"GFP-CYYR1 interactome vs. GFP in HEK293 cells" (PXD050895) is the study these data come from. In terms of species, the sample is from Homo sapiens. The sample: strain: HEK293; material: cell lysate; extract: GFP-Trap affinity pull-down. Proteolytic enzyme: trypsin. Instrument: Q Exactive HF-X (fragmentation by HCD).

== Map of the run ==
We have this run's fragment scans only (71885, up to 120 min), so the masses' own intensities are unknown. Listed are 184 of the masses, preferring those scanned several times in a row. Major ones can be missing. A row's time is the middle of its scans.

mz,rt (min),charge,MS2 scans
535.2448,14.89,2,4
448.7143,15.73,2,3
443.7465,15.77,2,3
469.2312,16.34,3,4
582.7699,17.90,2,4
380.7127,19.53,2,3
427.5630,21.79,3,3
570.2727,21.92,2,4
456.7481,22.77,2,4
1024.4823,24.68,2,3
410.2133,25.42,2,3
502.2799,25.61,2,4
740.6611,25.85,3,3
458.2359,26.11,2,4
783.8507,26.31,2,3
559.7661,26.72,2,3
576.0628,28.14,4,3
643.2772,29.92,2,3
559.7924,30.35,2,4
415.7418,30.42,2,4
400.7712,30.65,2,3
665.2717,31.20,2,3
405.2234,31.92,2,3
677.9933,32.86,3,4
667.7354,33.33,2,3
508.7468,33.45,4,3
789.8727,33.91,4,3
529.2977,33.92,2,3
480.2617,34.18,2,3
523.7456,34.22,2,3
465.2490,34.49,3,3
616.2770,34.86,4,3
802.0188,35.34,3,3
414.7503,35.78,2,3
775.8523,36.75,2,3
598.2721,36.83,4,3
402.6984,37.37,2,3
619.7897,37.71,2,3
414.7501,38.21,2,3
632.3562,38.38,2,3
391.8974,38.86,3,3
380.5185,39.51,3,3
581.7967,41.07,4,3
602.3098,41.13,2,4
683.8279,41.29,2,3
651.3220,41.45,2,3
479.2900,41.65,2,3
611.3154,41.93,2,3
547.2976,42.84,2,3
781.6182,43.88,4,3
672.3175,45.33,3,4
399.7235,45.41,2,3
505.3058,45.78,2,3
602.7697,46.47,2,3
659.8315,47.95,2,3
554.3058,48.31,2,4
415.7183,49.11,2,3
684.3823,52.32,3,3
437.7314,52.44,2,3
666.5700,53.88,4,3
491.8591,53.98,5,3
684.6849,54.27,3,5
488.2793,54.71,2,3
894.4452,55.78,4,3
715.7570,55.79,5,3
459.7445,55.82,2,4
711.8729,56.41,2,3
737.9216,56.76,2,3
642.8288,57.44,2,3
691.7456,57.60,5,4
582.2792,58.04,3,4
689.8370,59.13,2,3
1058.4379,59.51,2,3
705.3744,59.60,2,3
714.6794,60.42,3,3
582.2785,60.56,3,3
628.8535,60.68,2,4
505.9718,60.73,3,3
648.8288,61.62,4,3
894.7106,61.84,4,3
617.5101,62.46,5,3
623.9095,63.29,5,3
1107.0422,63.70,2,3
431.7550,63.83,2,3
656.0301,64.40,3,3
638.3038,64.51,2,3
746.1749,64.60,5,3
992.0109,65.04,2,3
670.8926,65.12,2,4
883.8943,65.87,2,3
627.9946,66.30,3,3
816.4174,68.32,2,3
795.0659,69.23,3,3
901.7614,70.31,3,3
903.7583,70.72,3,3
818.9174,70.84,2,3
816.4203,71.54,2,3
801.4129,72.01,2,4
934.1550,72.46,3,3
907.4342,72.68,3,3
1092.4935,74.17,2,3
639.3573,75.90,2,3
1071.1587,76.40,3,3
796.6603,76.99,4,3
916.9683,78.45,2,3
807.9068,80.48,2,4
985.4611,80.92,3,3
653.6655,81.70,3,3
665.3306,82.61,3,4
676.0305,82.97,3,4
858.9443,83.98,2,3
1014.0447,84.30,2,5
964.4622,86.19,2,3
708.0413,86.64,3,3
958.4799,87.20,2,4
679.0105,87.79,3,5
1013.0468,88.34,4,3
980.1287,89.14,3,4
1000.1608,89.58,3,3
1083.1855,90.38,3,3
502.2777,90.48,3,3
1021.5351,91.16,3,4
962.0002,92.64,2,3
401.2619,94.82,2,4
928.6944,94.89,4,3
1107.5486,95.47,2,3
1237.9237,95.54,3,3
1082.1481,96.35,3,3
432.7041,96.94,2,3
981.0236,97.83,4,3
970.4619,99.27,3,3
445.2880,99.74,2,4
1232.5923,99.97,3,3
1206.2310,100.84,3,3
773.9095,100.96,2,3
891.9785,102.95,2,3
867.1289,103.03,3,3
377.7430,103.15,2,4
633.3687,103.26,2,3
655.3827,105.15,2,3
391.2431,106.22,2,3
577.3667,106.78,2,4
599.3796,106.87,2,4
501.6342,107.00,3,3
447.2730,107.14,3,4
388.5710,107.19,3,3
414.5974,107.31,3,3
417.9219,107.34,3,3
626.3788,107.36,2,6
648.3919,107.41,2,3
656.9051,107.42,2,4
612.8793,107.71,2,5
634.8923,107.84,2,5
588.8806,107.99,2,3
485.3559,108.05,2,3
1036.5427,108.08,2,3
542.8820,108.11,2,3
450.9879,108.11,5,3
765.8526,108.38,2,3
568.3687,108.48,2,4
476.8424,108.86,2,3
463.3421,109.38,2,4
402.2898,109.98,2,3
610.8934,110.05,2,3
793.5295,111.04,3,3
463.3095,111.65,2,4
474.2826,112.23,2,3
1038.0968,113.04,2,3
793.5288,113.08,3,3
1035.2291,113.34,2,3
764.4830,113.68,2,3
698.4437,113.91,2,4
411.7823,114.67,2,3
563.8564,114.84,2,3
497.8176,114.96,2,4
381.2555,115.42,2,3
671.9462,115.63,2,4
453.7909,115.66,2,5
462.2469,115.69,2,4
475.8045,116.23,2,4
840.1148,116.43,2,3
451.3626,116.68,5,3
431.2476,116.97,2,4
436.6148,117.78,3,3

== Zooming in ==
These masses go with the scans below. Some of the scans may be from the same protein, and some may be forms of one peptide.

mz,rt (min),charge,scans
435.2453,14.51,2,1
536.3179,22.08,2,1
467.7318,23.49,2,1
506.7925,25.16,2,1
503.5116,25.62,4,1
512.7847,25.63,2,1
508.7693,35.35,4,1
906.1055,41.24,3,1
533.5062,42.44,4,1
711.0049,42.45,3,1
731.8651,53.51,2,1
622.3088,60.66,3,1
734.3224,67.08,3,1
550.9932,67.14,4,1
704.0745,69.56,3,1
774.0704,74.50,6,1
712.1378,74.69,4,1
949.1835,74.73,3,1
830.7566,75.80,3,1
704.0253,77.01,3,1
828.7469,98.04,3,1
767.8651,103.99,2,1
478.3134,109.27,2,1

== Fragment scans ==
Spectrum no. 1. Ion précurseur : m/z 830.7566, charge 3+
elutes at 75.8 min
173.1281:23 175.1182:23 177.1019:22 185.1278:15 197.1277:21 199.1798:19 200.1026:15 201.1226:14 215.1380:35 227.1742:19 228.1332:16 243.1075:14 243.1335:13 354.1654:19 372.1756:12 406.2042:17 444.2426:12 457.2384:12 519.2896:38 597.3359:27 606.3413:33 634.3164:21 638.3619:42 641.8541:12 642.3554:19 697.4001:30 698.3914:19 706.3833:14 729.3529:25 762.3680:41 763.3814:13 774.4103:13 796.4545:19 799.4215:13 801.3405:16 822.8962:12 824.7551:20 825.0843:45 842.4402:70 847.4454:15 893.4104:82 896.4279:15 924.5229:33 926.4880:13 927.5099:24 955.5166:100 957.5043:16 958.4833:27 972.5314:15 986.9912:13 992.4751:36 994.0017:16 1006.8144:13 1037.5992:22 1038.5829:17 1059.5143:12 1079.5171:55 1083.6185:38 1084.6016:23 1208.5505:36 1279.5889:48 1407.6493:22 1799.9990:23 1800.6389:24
Peak annotations:
ion	m/z
y1 +R	175.1182
y4 +GSS	406.2042
y5 +L	519.2896
y6 +D	634.3164
y7 +Q	762.3680
y8 +M	893.4104
y9 +V	992.4751
y10 +S	1079.5171
y11 +E	1208.5505
y12 +A	1279.5889
y13 +Q	1407.6493
b2 +TV	201.1226
b6	729.3529
b7 +L	842.4402
b8 +L	955.5166
b9 +K	1083.6185
b10++ +Q	606.3413
b11++ +A	641.8541
b12++ +E	706.3833
b14++ +SV	799.4215
b10-H2O++	597.3359
a2	173.1281
precursor-H2O+++	824.7551
precursor-NH3+++	825.0843
int LL-CO	199.1798
int QA	200.1026
int EL-CO	215.1380
int LL	227.1742
int EL	243.1335
int EEL-H2O	354.1654
int EEL	372.1756
int KQAE	457.2384
b11++ isotope	642.3554
Putative IDs:
1) TVNREELLKQAESVMQDLGSSR (99%)

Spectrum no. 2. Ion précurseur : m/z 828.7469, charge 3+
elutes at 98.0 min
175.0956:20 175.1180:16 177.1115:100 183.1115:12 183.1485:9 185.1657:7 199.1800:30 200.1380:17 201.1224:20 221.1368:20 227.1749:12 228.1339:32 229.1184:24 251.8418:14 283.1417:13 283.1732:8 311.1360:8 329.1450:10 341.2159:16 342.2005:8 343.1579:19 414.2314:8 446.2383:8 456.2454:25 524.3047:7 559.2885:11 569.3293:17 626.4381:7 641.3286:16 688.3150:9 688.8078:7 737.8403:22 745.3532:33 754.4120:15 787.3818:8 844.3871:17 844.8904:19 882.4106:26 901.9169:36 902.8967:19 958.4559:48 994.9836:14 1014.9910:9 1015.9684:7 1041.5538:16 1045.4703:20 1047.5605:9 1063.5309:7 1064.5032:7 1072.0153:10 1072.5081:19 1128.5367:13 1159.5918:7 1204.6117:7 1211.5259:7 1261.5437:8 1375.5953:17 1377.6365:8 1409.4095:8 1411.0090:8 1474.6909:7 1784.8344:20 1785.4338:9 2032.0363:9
Peak annotations:
ion	m/z
y1 +R	175.1180
y5	559.2885
y7 +GE	745.3532
y8 +H	882.4106
y9 +Y	1045.4703
y11 +CL	1261.5437
y12 +N	1375.5953
y12++	688.3150
y13 +V	1474.6909
y13++	737.8403
y14++ +V	787.3818
y15++ +N	844.3871
y16++ +D	901.9169
y17++ +L	958.4559
y18++ +L	1014.9910
y19++ +N	1072.0153
y20++ +I	1128.5367
b2 +LD	229.1184
b3 +I	342.2005
b4 +N	456.2454
b5 +L	569.3293
y16-H2O	1784.8344
a2	201.1224
int DNV	329.1450
int INL	341.2159
int DIN	343.1579
y15++ isotope	844.8904
y19++ isotope	1072.5081
Putative IDs:
1) LDINLLDNVVNCLYHGEGAQQR (99%)

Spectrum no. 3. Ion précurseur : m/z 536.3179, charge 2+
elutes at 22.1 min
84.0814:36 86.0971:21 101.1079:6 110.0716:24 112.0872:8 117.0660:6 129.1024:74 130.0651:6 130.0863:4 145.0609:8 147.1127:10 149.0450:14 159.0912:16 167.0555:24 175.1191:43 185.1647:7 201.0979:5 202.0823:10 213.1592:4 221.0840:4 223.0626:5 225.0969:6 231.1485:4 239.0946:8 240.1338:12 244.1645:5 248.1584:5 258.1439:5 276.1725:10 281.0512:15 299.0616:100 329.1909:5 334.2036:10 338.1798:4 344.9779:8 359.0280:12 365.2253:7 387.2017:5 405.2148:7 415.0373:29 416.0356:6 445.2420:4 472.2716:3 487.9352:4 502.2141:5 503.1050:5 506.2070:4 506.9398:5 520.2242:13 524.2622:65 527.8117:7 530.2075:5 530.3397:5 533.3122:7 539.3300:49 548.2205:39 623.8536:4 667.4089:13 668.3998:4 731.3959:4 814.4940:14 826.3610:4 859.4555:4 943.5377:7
Peak annotations:
ion	m/z
y1 +R	175.1191
y3 +PG	329.1909
y5 +PL	539.3300
y7 +FK	814.4940
y8 +E	943.5377
y8++	472.2716
b2 +KE	258.1439
b3 +F	405.2148
b4 +K	533.3122
b2-H2O	240.1338
b3-H2O	387.2017
a1	101.1079
precursor-NH3++	527.8117
imm(K-NH3)	84.0814
imm(L/I)	86.0971
imm(R-NH3)	112.0872
Putative IDs:
1) KEFKPLPGR (99%)

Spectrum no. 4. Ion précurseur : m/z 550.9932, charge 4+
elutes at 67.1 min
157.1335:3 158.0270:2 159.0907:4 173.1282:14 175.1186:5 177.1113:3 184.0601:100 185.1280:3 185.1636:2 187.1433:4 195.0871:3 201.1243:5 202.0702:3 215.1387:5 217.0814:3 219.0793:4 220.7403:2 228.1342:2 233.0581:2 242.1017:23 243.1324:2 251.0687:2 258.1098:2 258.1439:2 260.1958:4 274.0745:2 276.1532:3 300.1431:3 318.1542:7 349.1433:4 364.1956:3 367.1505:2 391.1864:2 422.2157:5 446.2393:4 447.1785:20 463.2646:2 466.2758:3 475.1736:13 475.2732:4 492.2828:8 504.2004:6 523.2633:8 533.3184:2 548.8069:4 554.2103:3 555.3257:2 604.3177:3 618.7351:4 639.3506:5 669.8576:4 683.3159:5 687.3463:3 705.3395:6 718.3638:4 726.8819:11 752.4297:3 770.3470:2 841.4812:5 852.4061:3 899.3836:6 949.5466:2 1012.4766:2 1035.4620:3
Peak annotations:
ion	m/z
y2 +EK	276.1532
y3 +D	391.1864
y6 +SQV	705.3395
y7 +F	852.4061
b9++	554.2103
b10++ +E	618.7351
y2-H2O	258.1439
Putative IDs:
1) HDKYMADMDELFSQVDEK (90%)

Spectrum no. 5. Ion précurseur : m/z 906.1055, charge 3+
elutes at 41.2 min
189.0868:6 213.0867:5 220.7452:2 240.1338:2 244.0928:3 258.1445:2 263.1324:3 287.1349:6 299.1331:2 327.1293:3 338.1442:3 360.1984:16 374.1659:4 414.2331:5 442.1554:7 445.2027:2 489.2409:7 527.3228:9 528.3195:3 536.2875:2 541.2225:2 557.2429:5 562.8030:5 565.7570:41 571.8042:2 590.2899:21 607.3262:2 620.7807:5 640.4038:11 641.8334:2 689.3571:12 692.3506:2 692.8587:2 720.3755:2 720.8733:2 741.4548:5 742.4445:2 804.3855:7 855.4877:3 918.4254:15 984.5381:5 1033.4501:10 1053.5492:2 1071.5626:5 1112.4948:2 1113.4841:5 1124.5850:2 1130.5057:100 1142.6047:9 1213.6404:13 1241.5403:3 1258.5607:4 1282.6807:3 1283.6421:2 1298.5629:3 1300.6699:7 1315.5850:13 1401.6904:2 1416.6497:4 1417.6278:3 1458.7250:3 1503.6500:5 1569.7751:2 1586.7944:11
Peak annotations:
ion	m/z
y3 +GQR	360.1984
y4 +E	489.2409
y5 +T	590.2899
y6 +V	689.3571
y7 +D	804.3855
y8 +N	918.4254
y9 +D	1033.4501
y10 +P	1130.5057
y10++	565.7570
y11 +Q	1258.5607
y12 +G	1315.5850
y13 +T	1416.6497
y14 +S	1503.6500
b2 +KE	258.1445
b4 +GV	414.2331
b5 +I	527.3228
b6 +L	640.4038
b7 +T	741.4548
b8 +N	855.4877
b9 +E	984.5381
b10 +S	1071.5626
b10++	536.2875
b11 +A	1142.6047
b11++	571.8042
b12 +A	1213.6404
b12++	607.3262
b13 +S	1300.6699
b15 +TG	1458.7250
b16 +Q	1586.7944
y5-NH3++	287.1349
y10-H2O	1112.4948
y10-NH3	1113.4841
y10-NH3++	557.2429
y11-NH3	1241.5403
y11-H2O++	620.7807
y12-NH3	1298.5629
b2-H2O	240.1338
b10-H2O	1053.5492
b11-H2O	1124.5850
b11-H2O++	562.8030
b13-H2O	1282.6807
b13-NH3	1283.6421
b13-H2O++	641.8334
b14-H2O++	692.3506
b14-NH3++	692.8587
b15-H2O++	720.8733
b16-NH3	1569.7751
int ST	189.0868
int PD	213.0867
int NE	244.0928
int PDN	327.1293
int STGQ	374.1659
int PDND	442.1554
int PDNDV	541.2225
Putative IDs:
1) KEGVILTNESAASTGQPDNDVTEGQR (99%)

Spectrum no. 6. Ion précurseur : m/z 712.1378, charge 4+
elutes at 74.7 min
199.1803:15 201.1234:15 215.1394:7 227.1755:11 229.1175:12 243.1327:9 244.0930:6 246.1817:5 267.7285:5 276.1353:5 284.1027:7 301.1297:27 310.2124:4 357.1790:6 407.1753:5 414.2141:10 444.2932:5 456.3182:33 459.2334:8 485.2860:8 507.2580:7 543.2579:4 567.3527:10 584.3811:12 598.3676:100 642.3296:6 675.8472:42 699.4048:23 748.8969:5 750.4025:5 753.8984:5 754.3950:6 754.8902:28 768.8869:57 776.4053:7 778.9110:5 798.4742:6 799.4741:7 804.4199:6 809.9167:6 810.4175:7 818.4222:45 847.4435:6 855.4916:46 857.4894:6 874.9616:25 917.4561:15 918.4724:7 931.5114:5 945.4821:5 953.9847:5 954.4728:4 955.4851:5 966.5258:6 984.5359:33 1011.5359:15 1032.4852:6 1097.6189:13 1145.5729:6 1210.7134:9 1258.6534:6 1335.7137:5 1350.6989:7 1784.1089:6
Peak annotations:
ion	m/z
y2 +VK	246.1817
y4 +PI	456.3182
y5 +Q	584.3811
y6 +D	699.4048
y7 +V	798.4742
y8 +G	855.4916
y9 +E	984.5359
y10 +I	1097.6189
y11 +L	1210.7134
b2 +YH	301.1297
b3 +I	414.2141
b4 +E	543.2579
b5 +V	642.3296
b8 +NRV	1011.5359
b12	1350.6989
b12++	675.8472
b13++ +W	768.8869
b14++ +V	818.4222
b15++ +L	874.9616
b16++ +I	931.5114
y5-NH3	567.3527
y9-H2O	966.5258
b14-NH3++	809.9167
int LI-CO	199.1803
int IE-CO	215.1394
int LI	227.1755
int IE	243.1327
int DQ	244.0930
int PIV	310.2124
b14-NH3++ isotope	810.4175
Putative IDs:
1) YHIEVNRVPAGNWVLIEGVDQPIVK (99%)
Looks chimeric with: VEQMFQILLDPEEKGTEK, charge 3, m/z 712.03; its peaks: b2 229.1175, b3 357.1790, y8 917.4561, y9 1032.4852, y10 1145.5729, y11 1258.6534

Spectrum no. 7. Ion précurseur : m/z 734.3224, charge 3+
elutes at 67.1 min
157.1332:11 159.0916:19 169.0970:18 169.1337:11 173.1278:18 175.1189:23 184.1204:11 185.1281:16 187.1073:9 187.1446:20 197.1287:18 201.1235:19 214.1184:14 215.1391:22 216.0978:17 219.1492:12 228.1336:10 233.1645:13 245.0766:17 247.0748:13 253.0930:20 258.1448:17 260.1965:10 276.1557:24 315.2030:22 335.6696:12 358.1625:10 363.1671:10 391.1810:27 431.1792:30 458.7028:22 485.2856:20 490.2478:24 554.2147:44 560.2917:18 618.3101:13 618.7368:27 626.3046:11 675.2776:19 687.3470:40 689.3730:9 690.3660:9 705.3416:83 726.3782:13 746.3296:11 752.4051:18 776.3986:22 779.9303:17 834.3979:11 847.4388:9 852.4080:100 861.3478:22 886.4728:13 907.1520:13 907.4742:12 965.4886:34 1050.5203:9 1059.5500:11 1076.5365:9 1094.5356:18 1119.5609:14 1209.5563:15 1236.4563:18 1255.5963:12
The same neutral mass as scan 4, at another charge and at about the same time. Recurring here: that scan's b9++, b10++, y2, y3, y6 and y7.
Peak annotations:
ion	m/z
y2 +EK	276.1557
y3 +D	391.1810
y4 +V	490.2478
y5 +Q	618.3101
y6 +S	705.3416
y7 +F	852.4080
y8 +L	965.4886
y9 +E	1094.5356
y10 +D	1209.5563
b2 +HD	253.0930
b6	746.3296
b7 +D	861.3478
b7++	431.1792
b9++ +MD	554.2147
b10 +E	1236.4563
b10++	618.7368
b11++ +L	675.2776
y2-H2O	258.1448
y7-H2O	834.3979
y9-H2O	1076.5365
int SQ	216.0978
int QV	228.1336
int DE	245.0766
int DM	247.0748
int DEL	358.1625
int FSQ	363.1671
Putative IDs:
1) HDKYMADMDELFSQVDEK (99%)

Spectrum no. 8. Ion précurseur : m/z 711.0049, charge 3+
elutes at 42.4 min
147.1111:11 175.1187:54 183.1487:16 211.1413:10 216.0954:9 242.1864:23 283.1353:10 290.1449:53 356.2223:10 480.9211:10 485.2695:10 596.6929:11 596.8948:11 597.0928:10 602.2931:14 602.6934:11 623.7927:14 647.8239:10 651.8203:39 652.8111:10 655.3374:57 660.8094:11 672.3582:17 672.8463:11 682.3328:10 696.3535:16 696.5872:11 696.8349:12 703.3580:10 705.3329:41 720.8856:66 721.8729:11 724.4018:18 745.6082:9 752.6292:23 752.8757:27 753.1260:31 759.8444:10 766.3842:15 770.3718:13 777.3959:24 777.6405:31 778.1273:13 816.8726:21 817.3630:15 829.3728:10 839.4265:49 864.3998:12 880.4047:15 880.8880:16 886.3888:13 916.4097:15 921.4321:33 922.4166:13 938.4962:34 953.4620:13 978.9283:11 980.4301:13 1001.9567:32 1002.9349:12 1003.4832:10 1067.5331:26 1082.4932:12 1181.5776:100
Peak annotations:
ion	m/z
y1 +R	175.1187
y2 +D	290.1449
y10++	651.8203
y12++ +TD	759.8444
y13++ +N	816.8726
y14++ +Q	880.8880
y15++ +A	916.4097
y17++ +GN	1001.9567
b8	829.3728
b9 +G	886.3888
b16++	921.4321
b17++ +D	978.9283
b3-NH3	283.1353
b7-H2O	696.3535
precursor-NH3+++	705.3329
Putative IDs:
1) KGNAQNTDGAIWQWRDDR (90%)

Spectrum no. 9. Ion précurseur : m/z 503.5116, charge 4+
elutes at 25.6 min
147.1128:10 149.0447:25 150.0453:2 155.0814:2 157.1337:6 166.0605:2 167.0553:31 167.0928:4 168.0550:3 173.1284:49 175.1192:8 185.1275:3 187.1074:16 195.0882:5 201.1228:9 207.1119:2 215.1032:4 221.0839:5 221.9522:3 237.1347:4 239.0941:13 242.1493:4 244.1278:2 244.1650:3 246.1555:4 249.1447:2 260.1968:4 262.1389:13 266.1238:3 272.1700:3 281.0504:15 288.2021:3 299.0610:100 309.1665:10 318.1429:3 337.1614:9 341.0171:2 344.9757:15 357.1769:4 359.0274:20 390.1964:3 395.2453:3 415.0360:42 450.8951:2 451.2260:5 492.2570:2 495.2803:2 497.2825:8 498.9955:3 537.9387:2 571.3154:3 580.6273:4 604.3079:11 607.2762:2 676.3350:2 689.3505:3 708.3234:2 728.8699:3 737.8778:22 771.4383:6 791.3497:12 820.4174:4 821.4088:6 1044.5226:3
Peak annotations:
ion	m/z
y1 +K	147.1128
y2 +I	260.1968
y9	1044.5226
y12++ +GYI	689.3505
y13++ +P	737.8778
y13+++	492.2570
y14+++ +H	537.9387
y16+++ +AG	580.6273
y17+++ +A	604.3079
b2 +SL	201.1228
y13-H2O++	728.8699
a2	173.1284
a3	244.1650
int AGH	266.1238
int PGY	318.1429
int AAGH	337.1614
Putative IDs:
1) SLAAGHPGYISHDKETSIK (90%)

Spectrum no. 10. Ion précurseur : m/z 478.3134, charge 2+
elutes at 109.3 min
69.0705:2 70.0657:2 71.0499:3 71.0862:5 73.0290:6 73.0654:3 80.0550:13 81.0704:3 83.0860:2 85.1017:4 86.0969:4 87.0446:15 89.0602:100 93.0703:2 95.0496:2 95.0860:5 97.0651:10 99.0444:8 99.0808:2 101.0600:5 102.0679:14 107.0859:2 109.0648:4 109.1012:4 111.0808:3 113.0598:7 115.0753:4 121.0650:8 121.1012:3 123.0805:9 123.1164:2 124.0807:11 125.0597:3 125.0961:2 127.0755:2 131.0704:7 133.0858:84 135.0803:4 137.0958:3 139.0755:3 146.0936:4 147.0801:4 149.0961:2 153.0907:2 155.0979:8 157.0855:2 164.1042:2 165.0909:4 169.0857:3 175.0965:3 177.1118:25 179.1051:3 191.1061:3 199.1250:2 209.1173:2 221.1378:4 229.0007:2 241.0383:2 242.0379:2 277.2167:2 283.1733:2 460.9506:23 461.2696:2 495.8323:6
Peak annotations: none made
Putative IDs: none found

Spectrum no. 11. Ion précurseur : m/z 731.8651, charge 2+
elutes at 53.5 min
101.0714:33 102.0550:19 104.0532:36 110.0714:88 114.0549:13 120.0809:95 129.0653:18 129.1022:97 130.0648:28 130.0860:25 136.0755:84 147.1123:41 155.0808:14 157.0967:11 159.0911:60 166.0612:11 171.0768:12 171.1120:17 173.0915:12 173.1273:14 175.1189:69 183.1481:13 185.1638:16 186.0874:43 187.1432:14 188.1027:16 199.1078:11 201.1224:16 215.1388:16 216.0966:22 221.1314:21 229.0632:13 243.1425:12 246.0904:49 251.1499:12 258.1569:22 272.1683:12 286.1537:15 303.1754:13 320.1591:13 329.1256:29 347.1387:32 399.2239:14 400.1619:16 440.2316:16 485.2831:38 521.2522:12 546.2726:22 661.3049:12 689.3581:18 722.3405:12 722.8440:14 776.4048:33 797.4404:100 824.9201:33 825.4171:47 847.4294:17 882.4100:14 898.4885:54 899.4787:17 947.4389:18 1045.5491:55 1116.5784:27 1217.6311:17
Peak annotations:
ion	m/z
y1 +R	175.1189
y2 +Q	303.1754
y3 +H	440.2316
y6 +PFL	797.4404
y6++	399.2239
y7 +T	898.4885
y8 +F	1045.5491
y9 +A	1116.5784
y10 +T	1217.6311
b2 +MN	246.0904
b3 +T	347.1387
y2-NH3	286.1537
b2-NH3	229.0632
b3-H2O	329.1256
b4-H2O	400.1619
int TA-H2O	155.0808
int TP-CO	171.1120
int TA	173.0915
int NT-CO	188.1027
int TP	199.1078
int NT	216.0966
int LH	251.1499
int TAF	320.1591
imm(Q)	101.0714
imm(M)	104.0532
imm(H)	110.0714
imm(F)	120.0809
Putative IDs:
1) MNTAFTPFLHQR (99%)

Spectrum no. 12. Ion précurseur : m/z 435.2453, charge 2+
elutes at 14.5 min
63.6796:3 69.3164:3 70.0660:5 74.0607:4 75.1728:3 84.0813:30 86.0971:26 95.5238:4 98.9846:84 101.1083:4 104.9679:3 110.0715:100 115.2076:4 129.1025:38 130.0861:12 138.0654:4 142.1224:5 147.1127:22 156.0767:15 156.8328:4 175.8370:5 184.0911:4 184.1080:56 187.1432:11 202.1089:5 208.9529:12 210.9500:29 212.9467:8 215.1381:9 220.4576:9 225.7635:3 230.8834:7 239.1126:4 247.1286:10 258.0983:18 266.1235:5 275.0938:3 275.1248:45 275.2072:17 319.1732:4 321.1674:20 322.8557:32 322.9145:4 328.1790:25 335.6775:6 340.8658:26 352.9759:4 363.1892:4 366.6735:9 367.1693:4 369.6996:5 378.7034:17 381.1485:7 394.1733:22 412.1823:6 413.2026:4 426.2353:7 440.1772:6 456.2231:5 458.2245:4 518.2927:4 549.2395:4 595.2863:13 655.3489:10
Peak annotations:
ion	m/z
y1 +K	147.1127
y2 +K	275.2072
y4 +QD	518.2927
y5 +H	655.3489
y5++	328.1790
y6++ +T	378.7034
b2 +LT	215.1381
b5 +HQD	595.2863
y1-H2O	129.1025
y1-NH3	130.0861
y5-H2O++	319.1732
y6-H2O++	369.6996
a2	187.1432
precursor-H2O++	426.2353
int THQ	367.1693
int HQD	381.1485
imm(T)	74.0607
imm(K-NH3)	84.0813
imm(L/I)	86.0971
imm(K)	101.1083
imm(H)	110.0715
Putative IDs:
1) LTHQDKK (98%)

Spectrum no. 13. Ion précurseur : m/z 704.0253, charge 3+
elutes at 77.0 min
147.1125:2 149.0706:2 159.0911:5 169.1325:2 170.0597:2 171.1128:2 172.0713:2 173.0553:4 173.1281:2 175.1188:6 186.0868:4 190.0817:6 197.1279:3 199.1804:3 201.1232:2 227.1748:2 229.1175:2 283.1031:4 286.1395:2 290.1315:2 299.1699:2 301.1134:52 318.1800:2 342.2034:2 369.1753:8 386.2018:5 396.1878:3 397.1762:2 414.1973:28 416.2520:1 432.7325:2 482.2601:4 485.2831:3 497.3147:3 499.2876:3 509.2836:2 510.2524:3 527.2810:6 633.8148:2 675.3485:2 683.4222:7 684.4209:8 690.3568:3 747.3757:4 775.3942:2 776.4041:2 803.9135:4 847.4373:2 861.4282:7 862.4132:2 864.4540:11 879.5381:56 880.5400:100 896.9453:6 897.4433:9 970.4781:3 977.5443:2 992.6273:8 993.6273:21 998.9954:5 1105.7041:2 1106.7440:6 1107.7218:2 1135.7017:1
Peak annotations:
ion	m/z
y1 +R	175.1188
y12++	633.8148
y13++ +L	690.3568
y14++ +N	747.3757
y15++ +L	803.9135
y16++ +D	861.4282
y17++ +A	896.9453
y18++ +F	970.4781
y19++ +G	998.9954
b2 +LG	171.1128
b3 +F	318.1800
y17++ isotope	897.4433
Putative IDs:
1) LGFADLNLAEFAGSGNTTRR (90%)
Looks chimeric with: DGQILPVPNVVVR, charge 2, m/z 703.41; its peaks: b2 173.0553, b3 301.1134, b4 414.1973, b5 527.2810, y6 683.4222, y8 879.5381, y9 992.6273, y10 1105.7041

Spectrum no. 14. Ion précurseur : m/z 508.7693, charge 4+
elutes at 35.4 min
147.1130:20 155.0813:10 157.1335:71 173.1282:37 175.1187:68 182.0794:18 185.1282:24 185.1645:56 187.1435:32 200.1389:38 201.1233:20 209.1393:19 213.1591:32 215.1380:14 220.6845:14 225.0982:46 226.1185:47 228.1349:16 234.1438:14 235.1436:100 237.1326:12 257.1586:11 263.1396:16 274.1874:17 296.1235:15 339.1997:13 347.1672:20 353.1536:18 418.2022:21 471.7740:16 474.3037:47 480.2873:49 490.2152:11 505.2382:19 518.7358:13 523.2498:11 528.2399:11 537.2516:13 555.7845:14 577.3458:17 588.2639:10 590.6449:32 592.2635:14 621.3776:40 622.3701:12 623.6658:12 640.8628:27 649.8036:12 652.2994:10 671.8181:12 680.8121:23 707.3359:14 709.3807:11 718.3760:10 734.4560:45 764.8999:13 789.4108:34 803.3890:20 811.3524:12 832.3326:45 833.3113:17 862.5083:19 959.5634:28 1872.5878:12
Peak annotations:
ion	m/z
y1 +R	175.1187
y2 +V	274.1874
y4 +SI	474.3037
y5 +F	621.3776
y6 +L	734.4560
y7 +Q	862.5083
y8 +P	959.5634
y8++	480.2873
y11++ +PSH	640.8628
y12++ +H	709.3807
y15+++ +SHQ	590.6449
y16+++ +V	623.6658
b2 +YV	263.1396
b9++	537.2516
b11++ +PQ	649.8036
y2-NH3	257.1586
y8-NH3++	471.7740
y13-NH3++	764.8999
b9-H2O++	528.2399
a2	235.1436
int PQL	339.1997
int SHQH	490.2152
Putative IDs:
1) YVSHQHPSHPQLFSIVR (99%)

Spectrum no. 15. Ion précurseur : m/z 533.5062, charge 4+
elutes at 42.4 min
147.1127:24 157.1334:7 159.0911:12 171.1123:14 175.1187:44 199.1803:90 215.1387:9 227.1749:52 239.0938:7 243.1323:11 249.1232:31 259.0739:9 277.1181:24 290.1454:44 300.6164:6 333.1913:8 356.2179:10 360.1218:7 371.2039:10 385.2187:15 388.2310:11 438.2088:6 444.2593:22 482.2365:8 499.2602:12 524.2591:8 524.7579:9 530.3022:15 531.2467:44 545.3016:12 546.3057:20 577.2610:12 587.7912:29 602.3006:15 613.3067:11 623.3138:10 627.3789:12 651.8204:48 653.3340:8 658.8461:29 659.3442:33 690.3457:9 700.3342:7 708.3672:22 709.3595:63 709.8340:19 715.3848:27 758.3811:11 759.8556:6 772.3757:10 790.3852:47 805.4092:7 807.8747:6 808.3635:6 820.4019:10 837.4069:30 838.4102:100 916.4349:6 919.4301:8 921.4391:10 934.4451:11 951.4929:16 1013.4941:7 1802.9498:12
The same neutral mass as scan 8, at another charge and at about the same time. The peaks in common include scan 8's b16++, y1, y2, y10++ and y12++.
Peak annotations:
ion	m/z
y1 +R	175.1187
y2 +D	290.1454
y6++	438.2088
y7++ +W	531.2467
y8++ +I	587.7912
y9++ +A	623.3138
y10++ +G	651.8204
y12++ +TD	759.8556
y15++ +AQN	916.4349
b4	371.2039
b5 +Q	499.2602
b6 +N	613.3067
b16++	921.4391
y11-H2O++	700.3342
y13-H2O++	807.8747
y13-NH3++	808.3635
b5-NH3	482.2365
imm(W)	159.0911
Putative IDs:
1) KGNAQNTDGAIWQWRDDR (99%)
Looks chimeric with: LLEYTPTAR, charge 2, m/z 532.29; its peaks: b2 227.1749, b3 356.2179, y4 444.2593, y5 545.3016, y6 708.3672, y7 837.4069

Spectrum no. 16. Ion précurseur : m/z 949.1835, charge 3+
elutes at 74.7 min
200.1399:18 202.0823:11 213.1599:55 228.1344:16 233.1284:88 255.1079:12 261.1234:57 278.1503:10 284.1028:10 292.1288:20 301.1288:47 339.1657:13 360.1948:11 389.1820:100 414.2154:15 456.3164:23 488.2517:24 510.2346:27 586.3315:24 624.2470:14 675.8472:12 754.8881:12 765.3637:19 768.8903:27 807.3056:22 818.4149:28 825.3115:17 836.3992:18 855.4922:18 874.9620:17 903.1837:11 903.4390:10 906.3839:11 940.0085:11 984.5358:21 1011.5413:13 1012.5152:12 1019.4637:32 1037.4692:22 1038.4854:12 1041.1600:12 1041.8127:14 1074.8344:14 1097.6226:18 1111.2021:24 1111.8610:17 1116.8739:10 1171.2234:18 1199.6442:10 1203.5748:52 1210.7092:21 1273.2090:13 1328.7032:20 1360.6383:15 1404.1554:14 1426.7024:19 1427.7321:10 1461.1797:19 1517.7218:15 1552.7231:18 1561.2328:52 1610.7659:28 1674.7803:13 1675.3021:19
The same neutral mass as scan 6, at another charge and at about the same time. The peaks in common include scan 6's b13++, b14++, b15++, y4, y8, y9, y10 and y11.
Peak annotations:
ion	m/z
y4	456.3164
y8	855.4922
y9 +E	984.5358
y10 +I	1097.6226
y11 +L	1210.7092
y23++	1273.2090
b2 +YH	301.1288
b3 +I	414.2154
b8	1011.5413
b12++	675.8472
b13++ +W	768.8903
b14++ +V	818.4149
b15++ +L	874.9620
Putative IDs:
1) YHIEVNRVPAGNWVLIEGVDQPIVK (90%)

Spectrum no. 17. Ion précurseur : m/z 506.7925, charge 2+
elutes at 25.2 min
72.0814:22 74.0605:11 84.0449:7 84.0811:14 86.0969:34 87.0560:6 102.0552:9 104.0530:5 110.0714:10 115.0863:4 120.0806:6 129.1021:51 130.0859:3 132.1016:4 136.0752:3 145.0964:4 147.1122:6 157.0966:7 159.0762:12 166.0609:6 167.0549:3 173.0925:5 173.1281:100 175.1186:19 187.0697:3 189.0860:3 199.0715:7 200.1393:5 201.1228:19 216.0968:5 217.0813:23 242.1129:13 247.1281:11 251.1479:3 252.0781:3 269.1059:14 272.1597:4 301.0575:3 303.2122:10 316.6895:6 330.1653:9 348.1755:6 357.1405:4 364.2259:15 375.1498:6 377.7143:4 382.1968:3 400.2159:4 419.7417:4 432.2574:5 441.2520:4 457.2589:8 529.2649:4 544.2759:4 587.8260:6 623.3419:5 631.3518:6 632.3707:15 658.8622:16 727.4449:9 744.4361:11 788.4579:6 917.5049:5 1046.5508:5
Peak annotations:
ion	m/z
y1 +R	175.1186
y6	727.4449
y6++	364.2259
y8++ +GE	457.2589
b2 +VG	157.0966
a2	129.1021
imm(V)	72.0814
imm(E-H2O)	84.0449
imm(K-NH3)	84.0811
imm(L/I)	86.0969
imm(E)	102.0552
Putative IDs:
1) VGEPKDVIR (95%)

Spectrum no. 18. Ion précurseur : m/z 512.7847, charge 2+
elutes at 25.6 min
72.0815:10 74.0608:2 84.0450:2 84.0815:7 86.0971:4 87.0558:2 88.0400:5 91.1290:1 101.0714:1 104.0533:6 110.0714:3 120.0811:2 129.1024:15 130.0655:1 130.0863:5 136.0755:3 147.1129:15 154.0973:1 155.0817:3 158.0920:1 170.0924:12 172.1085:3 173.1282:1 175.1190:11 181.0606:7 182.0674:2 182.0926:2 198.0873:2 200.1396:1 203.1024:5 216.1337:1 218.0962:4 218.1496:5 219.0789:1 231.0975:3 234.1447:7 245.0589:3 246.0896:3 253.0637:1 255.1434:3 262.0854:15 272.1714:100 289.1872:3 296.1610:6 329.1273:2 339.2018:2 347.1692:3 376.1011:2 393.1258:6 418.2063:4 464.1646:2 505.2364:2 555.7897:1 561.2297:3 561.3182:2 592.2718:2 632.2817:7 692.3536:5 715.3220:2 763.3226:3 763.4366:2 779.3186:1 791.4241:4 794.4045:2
Peak annotations:
ion	m/z
y1 +K	147.1129
y2 +S	234.1447
b4	561.3182
b5 +M	692.3536
b6 +V	791.4241
y1-H2O	129.1024
y1-NH3	130.0863
y2-H2O	216.1337
imm(V)	72.0815
imm(Q-NH3)	84.0450
imm(K-NH3)	84.0815
imm(L/I)	86.0971
imm(Q)	101.0714
imm(M)	104.0533
imm(Y)	136.0755
Putative IDs:
1) RQLYMVSK (98%)
Looks chimeric with: NM(+15.99)MAACDPR, charge 2, m/z 512.70; its peaks: y1 175.1190, b2 262.0854, y2 272.1714, b3 393.1258, b4 464.1646, y6 632.2817, y7 763.3226

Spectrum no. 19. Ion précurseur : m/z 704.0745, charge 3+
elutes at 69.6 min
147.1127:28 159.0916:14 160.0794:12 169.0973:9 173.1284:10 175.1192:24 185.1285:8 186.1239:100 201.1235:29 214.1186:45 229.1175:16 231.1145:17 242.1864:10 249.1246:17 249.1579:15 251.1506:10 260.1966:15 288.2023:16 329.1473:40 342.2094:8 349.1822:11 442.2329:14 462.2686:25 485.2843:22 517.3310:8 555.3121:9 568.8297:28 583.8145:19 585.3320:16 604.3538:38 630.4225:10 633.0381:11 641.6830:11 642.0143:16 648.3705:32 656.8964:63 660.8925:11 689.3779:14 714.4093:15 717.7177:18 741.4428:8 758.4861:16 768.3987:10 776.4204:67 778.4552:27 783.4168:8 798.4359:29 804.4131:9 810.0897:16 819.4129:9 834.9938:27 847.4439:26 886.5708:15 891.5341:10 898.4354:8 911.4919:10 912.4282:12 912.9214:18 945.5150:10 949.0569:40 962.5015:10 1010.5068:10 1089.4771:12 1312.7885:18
Peak annotations:
ion	m/z
y1 +K	147.1127
y2 +L	260.1966
y5 +GSI	517.3310
y6 +L	630.4225
y7 +Q	758.4861
y8 +K	886.5708
y12	1312.7885
y12++	656.8964
y13++ +D	714.4093
y14++ +K	778.4552
y15++ +L	834.9938
y16++ +I	891.5341
y17++ +D	949.0569
y17+++	633.0381
b2 +NV	214.1186
b3 +D	329.1473
b4 +I	442.2329
b5 +L	555.3121
b6++ +K	342.2094
b7 +D	798.4359
y2-H2O	242.1864
y7-NH3	741.4428
y12-NH3++	648.3705
a2	186.1239
int TV-CO	173.1284
int TV	201.1235
int DI	229.1175
Putative IDs:
1) NVDILKDPETVKQLGSILK (99%)

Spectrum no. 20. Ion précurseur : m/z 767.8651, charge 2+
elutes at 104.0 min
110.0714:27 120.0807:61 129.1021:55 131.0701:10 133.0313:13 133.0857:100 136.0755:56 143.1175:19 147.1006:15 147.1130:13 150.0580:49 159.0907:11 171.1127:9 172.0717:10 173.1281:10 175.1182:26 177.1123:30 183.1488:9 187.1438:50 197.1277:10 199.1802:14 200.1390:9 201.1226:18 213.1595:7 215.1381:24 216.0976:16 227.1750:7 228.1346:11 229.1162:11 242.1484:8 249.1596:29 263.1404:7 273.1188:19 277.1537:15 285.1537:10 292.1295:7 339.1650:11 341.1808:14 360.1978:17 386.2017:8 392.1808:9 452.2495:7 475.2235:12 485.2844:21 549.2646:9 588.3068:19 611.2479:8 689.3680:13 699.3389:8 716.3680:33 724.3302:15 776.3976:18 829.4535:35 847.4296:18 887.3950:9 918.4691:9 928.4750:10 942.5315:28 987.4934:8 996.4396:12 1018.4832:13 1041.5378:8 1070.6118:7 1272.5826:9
Peak annotations:
ion	m/z
y1 +M	150.0580
y2 +I	263.1404
b2 +LY	277.1537
b3 +D	392.1808
b6 +GFQ	724.3302
b7 +Y	887.3950
b11	1272.5826
a2	249.1596
int TNG	273.1188
int NGI	285.1537
int LTNG	386.2017
imm(F)	120.0807
imm(Y)	136.0755
Putative IDs:
1) LYDGFQYLTNGIM (85%)

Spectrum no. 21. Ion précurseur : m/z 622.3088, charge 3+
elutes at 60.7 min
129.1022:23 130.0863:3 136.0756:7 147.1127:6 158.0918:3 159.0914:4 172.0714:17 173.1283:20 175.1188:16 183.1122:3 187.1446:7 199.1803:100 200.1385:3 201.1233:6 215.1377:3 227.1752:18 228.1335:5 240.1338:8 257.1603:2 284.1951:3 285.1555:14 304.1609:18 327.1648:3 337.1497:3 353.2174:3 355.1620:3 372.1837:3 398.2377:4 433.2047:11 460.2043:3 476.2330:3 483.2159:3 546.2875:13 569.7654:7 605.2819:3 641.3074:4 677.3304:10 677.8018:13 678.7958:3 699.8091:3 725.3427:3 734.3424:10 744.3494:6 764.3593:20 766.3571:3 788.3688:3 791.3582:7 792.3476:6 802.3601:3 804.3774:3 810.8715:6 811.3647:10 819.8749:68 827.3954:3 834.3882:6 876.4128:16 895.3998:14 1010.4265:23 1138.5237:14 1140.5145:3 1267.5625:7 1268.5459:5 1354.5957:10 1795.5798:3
Peak annotations:
ion	m/z
y1 +R	175.1188
y2 +E	304.1609
y3 +E	433.2047
y4 +L	546.2875
y5 +M	677.3304
y6 +S	764.3593
y7 +M	895.3998
y8 +D	1010.4265
y9 +K	1138.5237
y9++	569.7654
y10 +E	1267.5625
y11 +S	1354.5957
y11++	677.8018
y12++ +L	734.3424
y13++ +N	791.3582
y14++ +G	819.8749
y15++ +I	876.4128
b2 +LI	227.1752
b3 +G	284.1951
b4 +N	398.2377
y1-NH3	158.0918
y12-H2O++	725.3427
y14-H2O++	810.8715
y14-NH3++	811.3647
a2	199.1803
int GN	172.0714
int LS-CO	173.1283
int LS-H2O	183.1122
int NL-CO	200.1385
int LS	201.1233
int NL	228.1335
int IGN	285.1555
int SEKD	460.2043
Putative IDs:
1) LIGNLSEKDMSMLEER (99%)

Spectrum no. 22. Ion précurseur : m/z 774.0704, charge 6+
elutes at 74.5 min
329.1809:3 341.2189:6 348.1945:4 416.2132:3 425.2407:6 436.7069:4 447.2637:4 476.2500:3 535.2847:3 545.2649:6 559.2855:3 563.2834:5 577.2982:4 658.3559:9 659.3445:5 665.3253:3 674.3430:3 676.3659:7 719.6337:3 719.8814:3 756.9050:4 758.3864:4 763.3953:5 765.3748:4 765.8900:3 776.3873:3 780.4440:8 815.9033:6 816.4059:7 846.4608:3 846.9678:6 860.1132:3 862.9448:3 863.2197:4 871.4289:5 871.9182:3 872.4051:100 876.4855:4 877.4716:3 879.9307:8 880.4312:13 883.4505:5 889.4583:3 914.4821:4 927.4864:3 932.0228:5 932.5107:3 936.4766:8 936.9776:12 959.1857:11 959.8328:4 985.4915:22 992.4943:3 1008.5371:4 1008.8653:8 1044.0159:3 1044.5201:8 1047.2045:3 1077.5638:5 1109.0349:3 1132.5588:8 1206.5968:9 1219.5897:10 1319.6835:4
Peak annotations: none made
Putative IDs: no peptide assigned

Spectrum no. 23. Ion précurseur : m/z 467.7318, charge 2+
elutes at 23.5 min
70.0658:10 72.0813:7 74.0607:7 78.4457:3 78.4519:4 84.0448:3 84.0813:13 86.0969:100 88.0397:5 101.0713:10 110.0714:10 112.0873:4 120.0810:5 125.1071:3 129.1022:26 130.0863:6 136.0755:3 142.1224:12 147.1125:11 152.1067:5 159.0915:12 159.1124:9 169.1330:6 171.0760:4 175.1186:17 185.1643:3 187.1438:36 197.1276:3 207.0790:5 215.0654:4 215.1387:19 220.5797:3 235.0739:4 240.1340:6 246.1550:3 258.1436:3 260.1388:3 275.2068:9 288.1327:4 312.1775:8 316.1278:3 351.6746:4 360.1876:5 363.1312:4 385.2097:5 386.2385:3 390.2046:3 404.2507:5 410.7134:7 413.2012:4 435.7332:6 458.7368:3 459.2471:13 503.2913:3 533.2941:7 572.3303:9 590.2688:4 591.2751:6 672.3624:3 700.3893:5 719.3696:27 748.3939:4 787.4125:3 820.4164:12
Peak annotations:
ion	m/z
y1 +R	175.1186
y2 +H	312.1775
y3 +F	459.2471
y4 +L	572.3303
y5 +Q	700.3893
y6 +S	787.4125
b2 +M(+15.99)S	235.0739
b3 +Q	363.1312
y6-H2O++	385.2097
b2-CH4SO	171.0760
a2	207.0790
precursor-CH4SO++	435.7332
imm(Q-NH3)	84.0448
imm(L/I)	86.0969
imm(Q)	101.0713
imm(H)	110.0714
imm(R-NH3)	112.0873
imm(F)	120.0810
Putative IDs:
1) M(+15.99)SQLFHR (99%)

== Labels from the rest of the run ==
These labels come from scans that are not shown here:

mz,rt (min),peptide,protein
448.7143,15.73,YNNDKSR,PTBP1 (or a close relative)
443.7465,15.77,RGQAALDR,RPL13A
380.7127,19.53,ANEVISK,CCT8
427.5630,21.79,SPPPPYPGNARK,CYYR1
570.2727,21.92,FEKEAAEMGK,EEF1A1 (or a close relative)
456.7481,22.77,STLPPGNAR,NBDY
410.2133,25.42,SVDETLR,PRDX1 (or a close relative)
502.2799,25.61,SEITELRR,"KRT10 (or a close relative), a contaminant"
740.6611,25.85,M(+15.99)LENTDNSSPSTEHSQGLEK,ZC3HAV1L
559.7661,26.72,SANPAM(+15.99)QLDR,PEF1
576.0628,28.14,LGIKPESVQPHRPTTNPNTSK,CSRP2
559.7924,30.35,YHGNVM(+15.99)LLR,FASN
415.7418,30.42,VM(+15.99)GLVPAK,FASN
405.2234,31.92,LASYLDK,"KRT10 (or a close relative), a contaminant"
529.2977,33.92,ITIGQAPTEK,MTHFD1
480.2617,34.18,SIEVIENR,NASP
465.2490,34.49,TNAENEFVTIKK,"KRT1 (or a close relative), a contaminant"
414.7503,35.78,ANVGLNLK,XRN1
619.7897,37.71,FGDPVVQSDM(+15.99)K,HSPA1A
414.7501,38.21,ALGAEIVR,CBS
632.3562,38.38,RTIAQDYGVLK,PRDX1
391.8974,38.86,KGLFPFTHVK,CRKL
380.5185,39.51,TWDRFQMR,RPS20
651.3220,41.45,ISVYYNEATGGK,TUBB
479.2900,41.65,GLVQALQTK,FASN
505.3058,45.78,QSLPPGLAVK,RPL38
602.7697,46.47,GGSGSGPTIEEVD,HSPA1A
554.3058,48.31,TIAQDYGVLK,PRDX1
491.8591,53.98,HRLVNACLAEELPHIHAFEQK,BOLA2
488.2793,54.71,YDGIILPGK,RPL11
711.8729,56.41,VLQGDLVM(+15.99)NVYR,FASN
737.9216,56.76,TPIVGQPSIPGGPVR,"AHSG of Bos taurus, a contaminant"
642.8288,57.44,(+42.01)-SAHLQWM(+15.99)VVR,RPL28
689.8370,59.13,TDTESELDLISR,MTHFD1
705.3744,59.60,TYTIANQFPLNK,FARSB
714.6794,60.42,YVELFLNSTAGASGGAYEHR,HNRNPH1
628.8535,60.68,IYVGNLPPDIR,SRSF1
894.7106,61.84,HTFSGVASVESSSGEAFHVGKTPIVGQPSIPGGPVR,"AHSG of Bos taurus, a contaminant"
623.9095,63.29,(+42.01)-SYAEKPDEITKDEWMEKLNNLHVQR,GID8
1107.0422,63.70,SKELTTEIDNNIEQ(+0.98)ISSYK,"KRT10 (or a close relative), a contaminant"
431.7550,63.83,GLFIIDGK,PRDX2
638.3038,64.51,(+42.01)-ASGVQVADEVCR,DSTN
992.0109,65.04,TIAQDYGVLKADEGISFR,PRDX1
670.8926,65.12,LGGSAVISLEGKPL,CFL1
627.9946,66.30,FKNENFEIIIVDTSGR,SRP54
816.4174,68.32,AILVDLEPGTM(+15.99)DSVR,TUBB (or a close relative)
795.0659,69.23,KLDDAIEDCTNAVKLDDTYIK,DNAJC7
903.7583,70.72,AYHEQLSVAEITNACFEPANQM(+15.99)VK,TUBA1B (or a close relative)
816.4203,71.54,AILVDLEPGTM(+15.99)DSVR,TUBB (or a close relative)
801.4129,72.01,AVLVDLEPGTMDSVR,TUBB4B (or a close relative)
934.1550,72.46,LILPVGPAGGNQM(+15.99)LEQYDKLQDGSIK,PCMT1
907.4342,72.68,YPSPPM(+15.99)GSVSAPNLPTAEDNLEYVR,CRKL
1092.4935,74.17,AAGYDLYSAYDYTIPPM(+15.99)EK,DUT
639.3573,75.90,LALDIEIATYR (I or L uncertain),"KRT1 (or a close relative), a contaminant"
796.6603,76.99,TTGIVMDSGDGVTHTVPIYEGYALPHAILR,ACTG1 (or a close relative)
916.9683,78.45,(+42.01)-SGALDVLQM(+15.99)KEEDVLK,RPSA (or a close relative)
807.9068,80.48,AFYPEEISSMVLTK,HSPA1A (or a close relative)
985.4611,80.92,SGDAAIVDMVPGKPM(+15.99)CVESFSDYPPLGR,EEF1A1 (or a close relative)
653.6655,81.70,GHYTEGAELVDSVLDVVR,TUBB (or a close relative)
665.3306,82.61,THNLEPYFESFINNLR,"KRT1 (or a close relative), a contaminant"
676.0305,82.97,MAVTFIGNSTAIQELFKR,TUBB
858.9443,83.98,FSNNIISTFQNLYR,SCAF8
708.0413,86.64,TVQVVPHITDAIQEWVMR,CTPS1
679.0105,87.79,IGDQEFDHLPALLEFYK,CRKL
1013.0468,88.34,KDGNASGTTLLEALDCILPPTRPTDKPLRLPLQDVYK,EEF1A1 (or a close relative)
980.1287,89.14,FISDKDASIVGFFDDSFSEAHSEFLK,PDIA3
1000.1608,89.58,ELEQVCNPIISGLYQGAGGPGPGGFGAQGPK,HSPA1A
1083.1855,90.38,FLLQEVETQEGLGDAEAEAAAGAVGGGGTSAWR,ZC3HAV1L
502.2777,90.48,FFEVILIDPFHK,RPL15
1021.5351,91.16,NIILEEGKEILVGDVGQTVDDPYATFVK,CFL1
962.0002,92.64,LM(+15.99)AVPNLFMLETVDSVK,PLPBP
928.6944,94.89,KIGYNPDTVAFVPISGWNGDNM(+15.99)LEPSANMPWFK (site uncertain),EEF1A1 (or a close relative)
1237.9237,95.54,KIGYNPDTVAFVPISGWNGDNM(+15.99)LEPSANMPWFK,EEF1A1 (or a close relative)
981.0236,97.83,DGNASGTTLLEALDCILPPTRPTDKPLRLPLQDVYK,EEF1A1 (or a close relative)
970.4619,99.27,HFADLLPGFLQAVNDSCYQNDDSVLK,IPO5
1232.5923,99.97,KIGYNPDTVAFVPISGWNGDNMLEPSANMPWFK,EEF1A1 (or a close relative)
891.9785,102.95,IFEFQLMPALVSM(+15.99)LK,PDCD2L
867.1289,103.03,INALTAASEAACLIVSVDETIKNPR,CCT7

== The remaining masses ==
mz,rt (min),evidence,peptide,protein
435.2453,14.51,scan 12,LTHQDKK,TRIP12
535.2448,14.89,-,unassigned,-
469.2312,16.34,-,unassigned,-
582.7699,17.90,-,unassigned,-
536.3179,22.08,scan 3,KEFKPLPGR,CKAP5
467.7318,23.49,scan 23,M(+15.99)SQLFHR,TRIP12
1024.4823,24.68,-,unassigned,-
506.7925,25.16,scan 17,VGEPKDVIR,CKAP5
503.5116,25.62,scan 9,SLAAGHPGYISHDKETSIK,FLCN
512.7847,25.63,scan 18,RQLYMVSK,NSUN2
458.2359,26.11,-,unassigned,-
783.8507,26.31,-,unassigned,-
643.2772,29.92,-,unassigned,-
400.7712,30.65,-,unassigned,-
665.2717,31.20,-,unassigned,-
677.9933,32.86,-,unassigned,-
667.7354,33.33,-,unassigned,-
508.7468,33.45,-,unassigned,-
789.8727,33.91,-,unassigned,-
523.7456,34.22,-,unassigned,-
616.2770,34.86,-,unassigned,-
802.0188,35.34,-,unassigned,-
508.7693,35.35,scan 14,YVSHQHPSHPQLFSIVR,FLCN
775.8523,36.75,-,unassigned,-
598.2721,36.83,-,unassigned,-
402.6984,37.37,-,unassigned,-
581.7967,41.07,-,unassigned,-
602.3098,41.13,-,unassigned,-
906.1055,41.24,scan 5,KEGVILTNESAASTGQPDNDVTEGQR,NSUN2
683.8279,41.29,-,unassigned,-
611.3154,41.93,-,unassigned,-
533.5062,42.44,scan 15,KGNAQNTDGAIWQWRDDR,TRIP12
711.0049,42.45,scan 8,KGNAQNTDGAIWQWRDDR,TRIP12
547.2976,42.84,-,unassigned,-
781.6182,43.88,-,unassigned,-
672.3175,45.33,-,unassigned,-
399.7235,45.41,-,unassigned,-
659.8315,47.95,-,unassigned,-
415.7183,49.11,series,"likely a PEG-type polymer or detergent, in a series 44.026 Da apart in neutral mass",-
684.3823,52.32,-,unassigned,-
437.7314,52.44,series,"likely a PEG-type polymer or detergent, in a series 44.026 Da apart in neutral mass",-
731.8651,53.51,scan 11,MNTAFTPFLHQR,FLCN
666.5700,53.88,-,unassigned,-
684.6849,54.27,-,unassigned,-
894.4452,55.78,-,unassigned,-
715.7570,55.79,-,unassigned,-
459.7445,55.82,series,"likely a PEG-type polymer or detergent, in a series 44.026 Da apart in neutral mass",-
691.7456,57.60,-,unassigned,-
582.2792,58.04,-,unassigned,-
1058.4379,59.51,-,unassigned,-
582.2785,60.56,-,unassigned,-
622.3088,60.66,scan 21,LIGNLSEKDMSMLEER,CKAP5
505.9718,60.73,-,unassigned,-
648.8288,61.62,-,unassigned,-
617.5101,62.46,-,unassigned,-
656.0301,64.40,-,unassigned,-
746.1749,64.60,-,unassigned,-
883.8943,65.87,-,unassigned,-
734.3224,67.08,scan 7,HDKYMADMDELFSQVDEK,STUB1
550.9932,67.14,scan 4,HDKYMADMDELFSQVDEK,STUB1
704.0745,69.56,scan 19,NVDILKDPETVKQLGSILK,XPO1
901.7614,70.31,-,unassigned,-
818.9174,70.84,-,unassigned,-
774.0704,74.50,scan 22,unassigned,-
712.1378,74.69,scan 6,YHIEVNRVPAGNWVLIEGVDQPIVK,EFTUD2
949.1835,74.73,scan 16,YHIEVNRVPAGNWVLIEGVDQPIVK,EFTUD2
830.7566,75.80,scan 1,TVNREELLKQAESVMQDLGSSR,TRIP12
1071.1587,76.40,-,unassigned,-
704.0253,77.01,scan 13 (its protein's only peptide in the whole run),LGFADLNLAEFAGSGNTTRR,EEIG2 (rests on one peptide)
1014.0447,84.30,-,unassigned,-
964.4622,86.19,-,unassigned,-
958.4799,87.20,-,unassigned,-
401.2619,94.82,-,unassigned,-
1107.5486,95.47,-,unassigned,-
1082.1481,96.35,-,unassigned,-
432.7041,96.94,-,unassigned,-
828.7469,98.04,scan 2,LDINLLDNVVNCLYHGEGAQQR,XPO1
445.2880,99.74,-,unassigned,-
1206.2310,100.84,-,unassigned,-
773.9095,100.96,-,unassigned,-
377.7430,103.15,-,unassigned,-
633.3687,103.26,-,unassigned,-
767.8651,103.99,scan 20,LYDGFQYLTNGIM,PI4KB
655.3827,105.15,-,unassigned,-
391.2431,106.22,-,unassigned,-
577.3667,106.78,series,"likely a PEG-type polymer or detergent, in a series 44.026 Da apart in neutral mass",-
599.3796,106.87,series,"likely a PEG-type polymer or detergent, in a series 44.026 Da apart in neutral mass",-
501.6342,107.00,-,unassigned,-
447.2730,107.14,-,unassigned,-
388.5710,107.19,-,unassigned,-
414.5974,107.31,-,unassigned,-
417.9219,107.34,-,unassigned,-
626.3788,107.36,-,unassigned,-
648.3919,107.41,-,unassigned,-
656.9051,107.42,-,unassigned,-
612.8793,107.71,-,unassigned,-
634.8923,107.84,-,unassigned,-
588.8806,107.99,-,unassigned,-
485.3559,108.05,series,"likely a PEG-type polymer or detergent, in a series 44.026 Da apart in neutral mass",-
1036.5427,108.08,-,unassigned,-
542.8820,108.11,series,"likely a PEG-type polymer or detergent, in a series 44.026 Da apart in neutral mass",-
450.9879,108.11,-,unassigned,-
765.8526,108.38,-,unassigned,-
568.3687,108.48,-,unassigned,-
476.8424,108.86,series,"likely a PEG-type polymer or detergent, in a series 44.026 Da apart in neutral mass",-
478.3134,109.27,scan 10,unassigned,-
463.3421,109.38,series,"likely a PEG-type polymer or detergent, in a series 44.026 Da apart in neutral mass",-
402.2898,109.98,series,"likely a PEG-type polymer or detergent, in a series 44.026 Da apart in neutral mass",-
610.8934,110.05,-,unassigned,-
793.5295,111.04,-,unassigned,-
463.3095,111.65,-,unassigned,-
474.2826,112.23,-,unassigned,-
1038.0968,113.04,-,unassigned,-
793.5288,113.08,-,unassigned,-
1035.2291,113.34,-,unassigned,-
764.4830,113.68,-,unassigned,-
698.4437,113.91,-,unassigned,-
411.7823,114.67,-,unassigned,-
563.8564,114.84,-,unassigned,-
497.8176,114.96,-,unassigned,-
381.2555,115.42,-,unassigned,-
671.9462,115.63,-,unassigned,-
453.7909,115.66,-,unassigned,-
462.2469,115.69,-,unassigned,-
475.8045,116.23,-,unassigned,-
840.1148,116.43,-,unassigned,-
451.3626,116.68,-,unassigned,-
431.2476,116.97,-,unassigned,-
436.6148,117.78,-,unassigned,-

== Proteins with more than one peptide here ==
- Scans 1, 8, 12, 15 and 23: 4 peptides of E3 ubiquitin-protein ligase TRIP12 (TRIP12, Q14669). These scans cover residues 423-429, 611-617, 752-769 and 1592-1613 of its 1992 residues.
- Scans 2 and 19: 2 peptides of Exportin-1 (XPO1, O14980). These scans cover residues 23-44 and 675-693 of its 1071 residues.
- Scans 3, 17 and 21: 3 peptides of Cytoskeleton-associated protein 5 (CKAP5, Q14008). These scans cover residues 512-520, 1298-1306 and 1404-1419 of its 2032 residues.
- Scans 5 and 18: 2 peptides of RNA cytosine C(5)-methyltransferase NSUN2 (NSUN2, Q08J23). These scans cover residues 558-565 and 712-737 of its 767 residues.
- Scans 9, 11 and 14: 3 peptides of Folliculin (FLCN, Q8NFG4). These scans cover residues 87-122 and 222-233 of its 579 residues.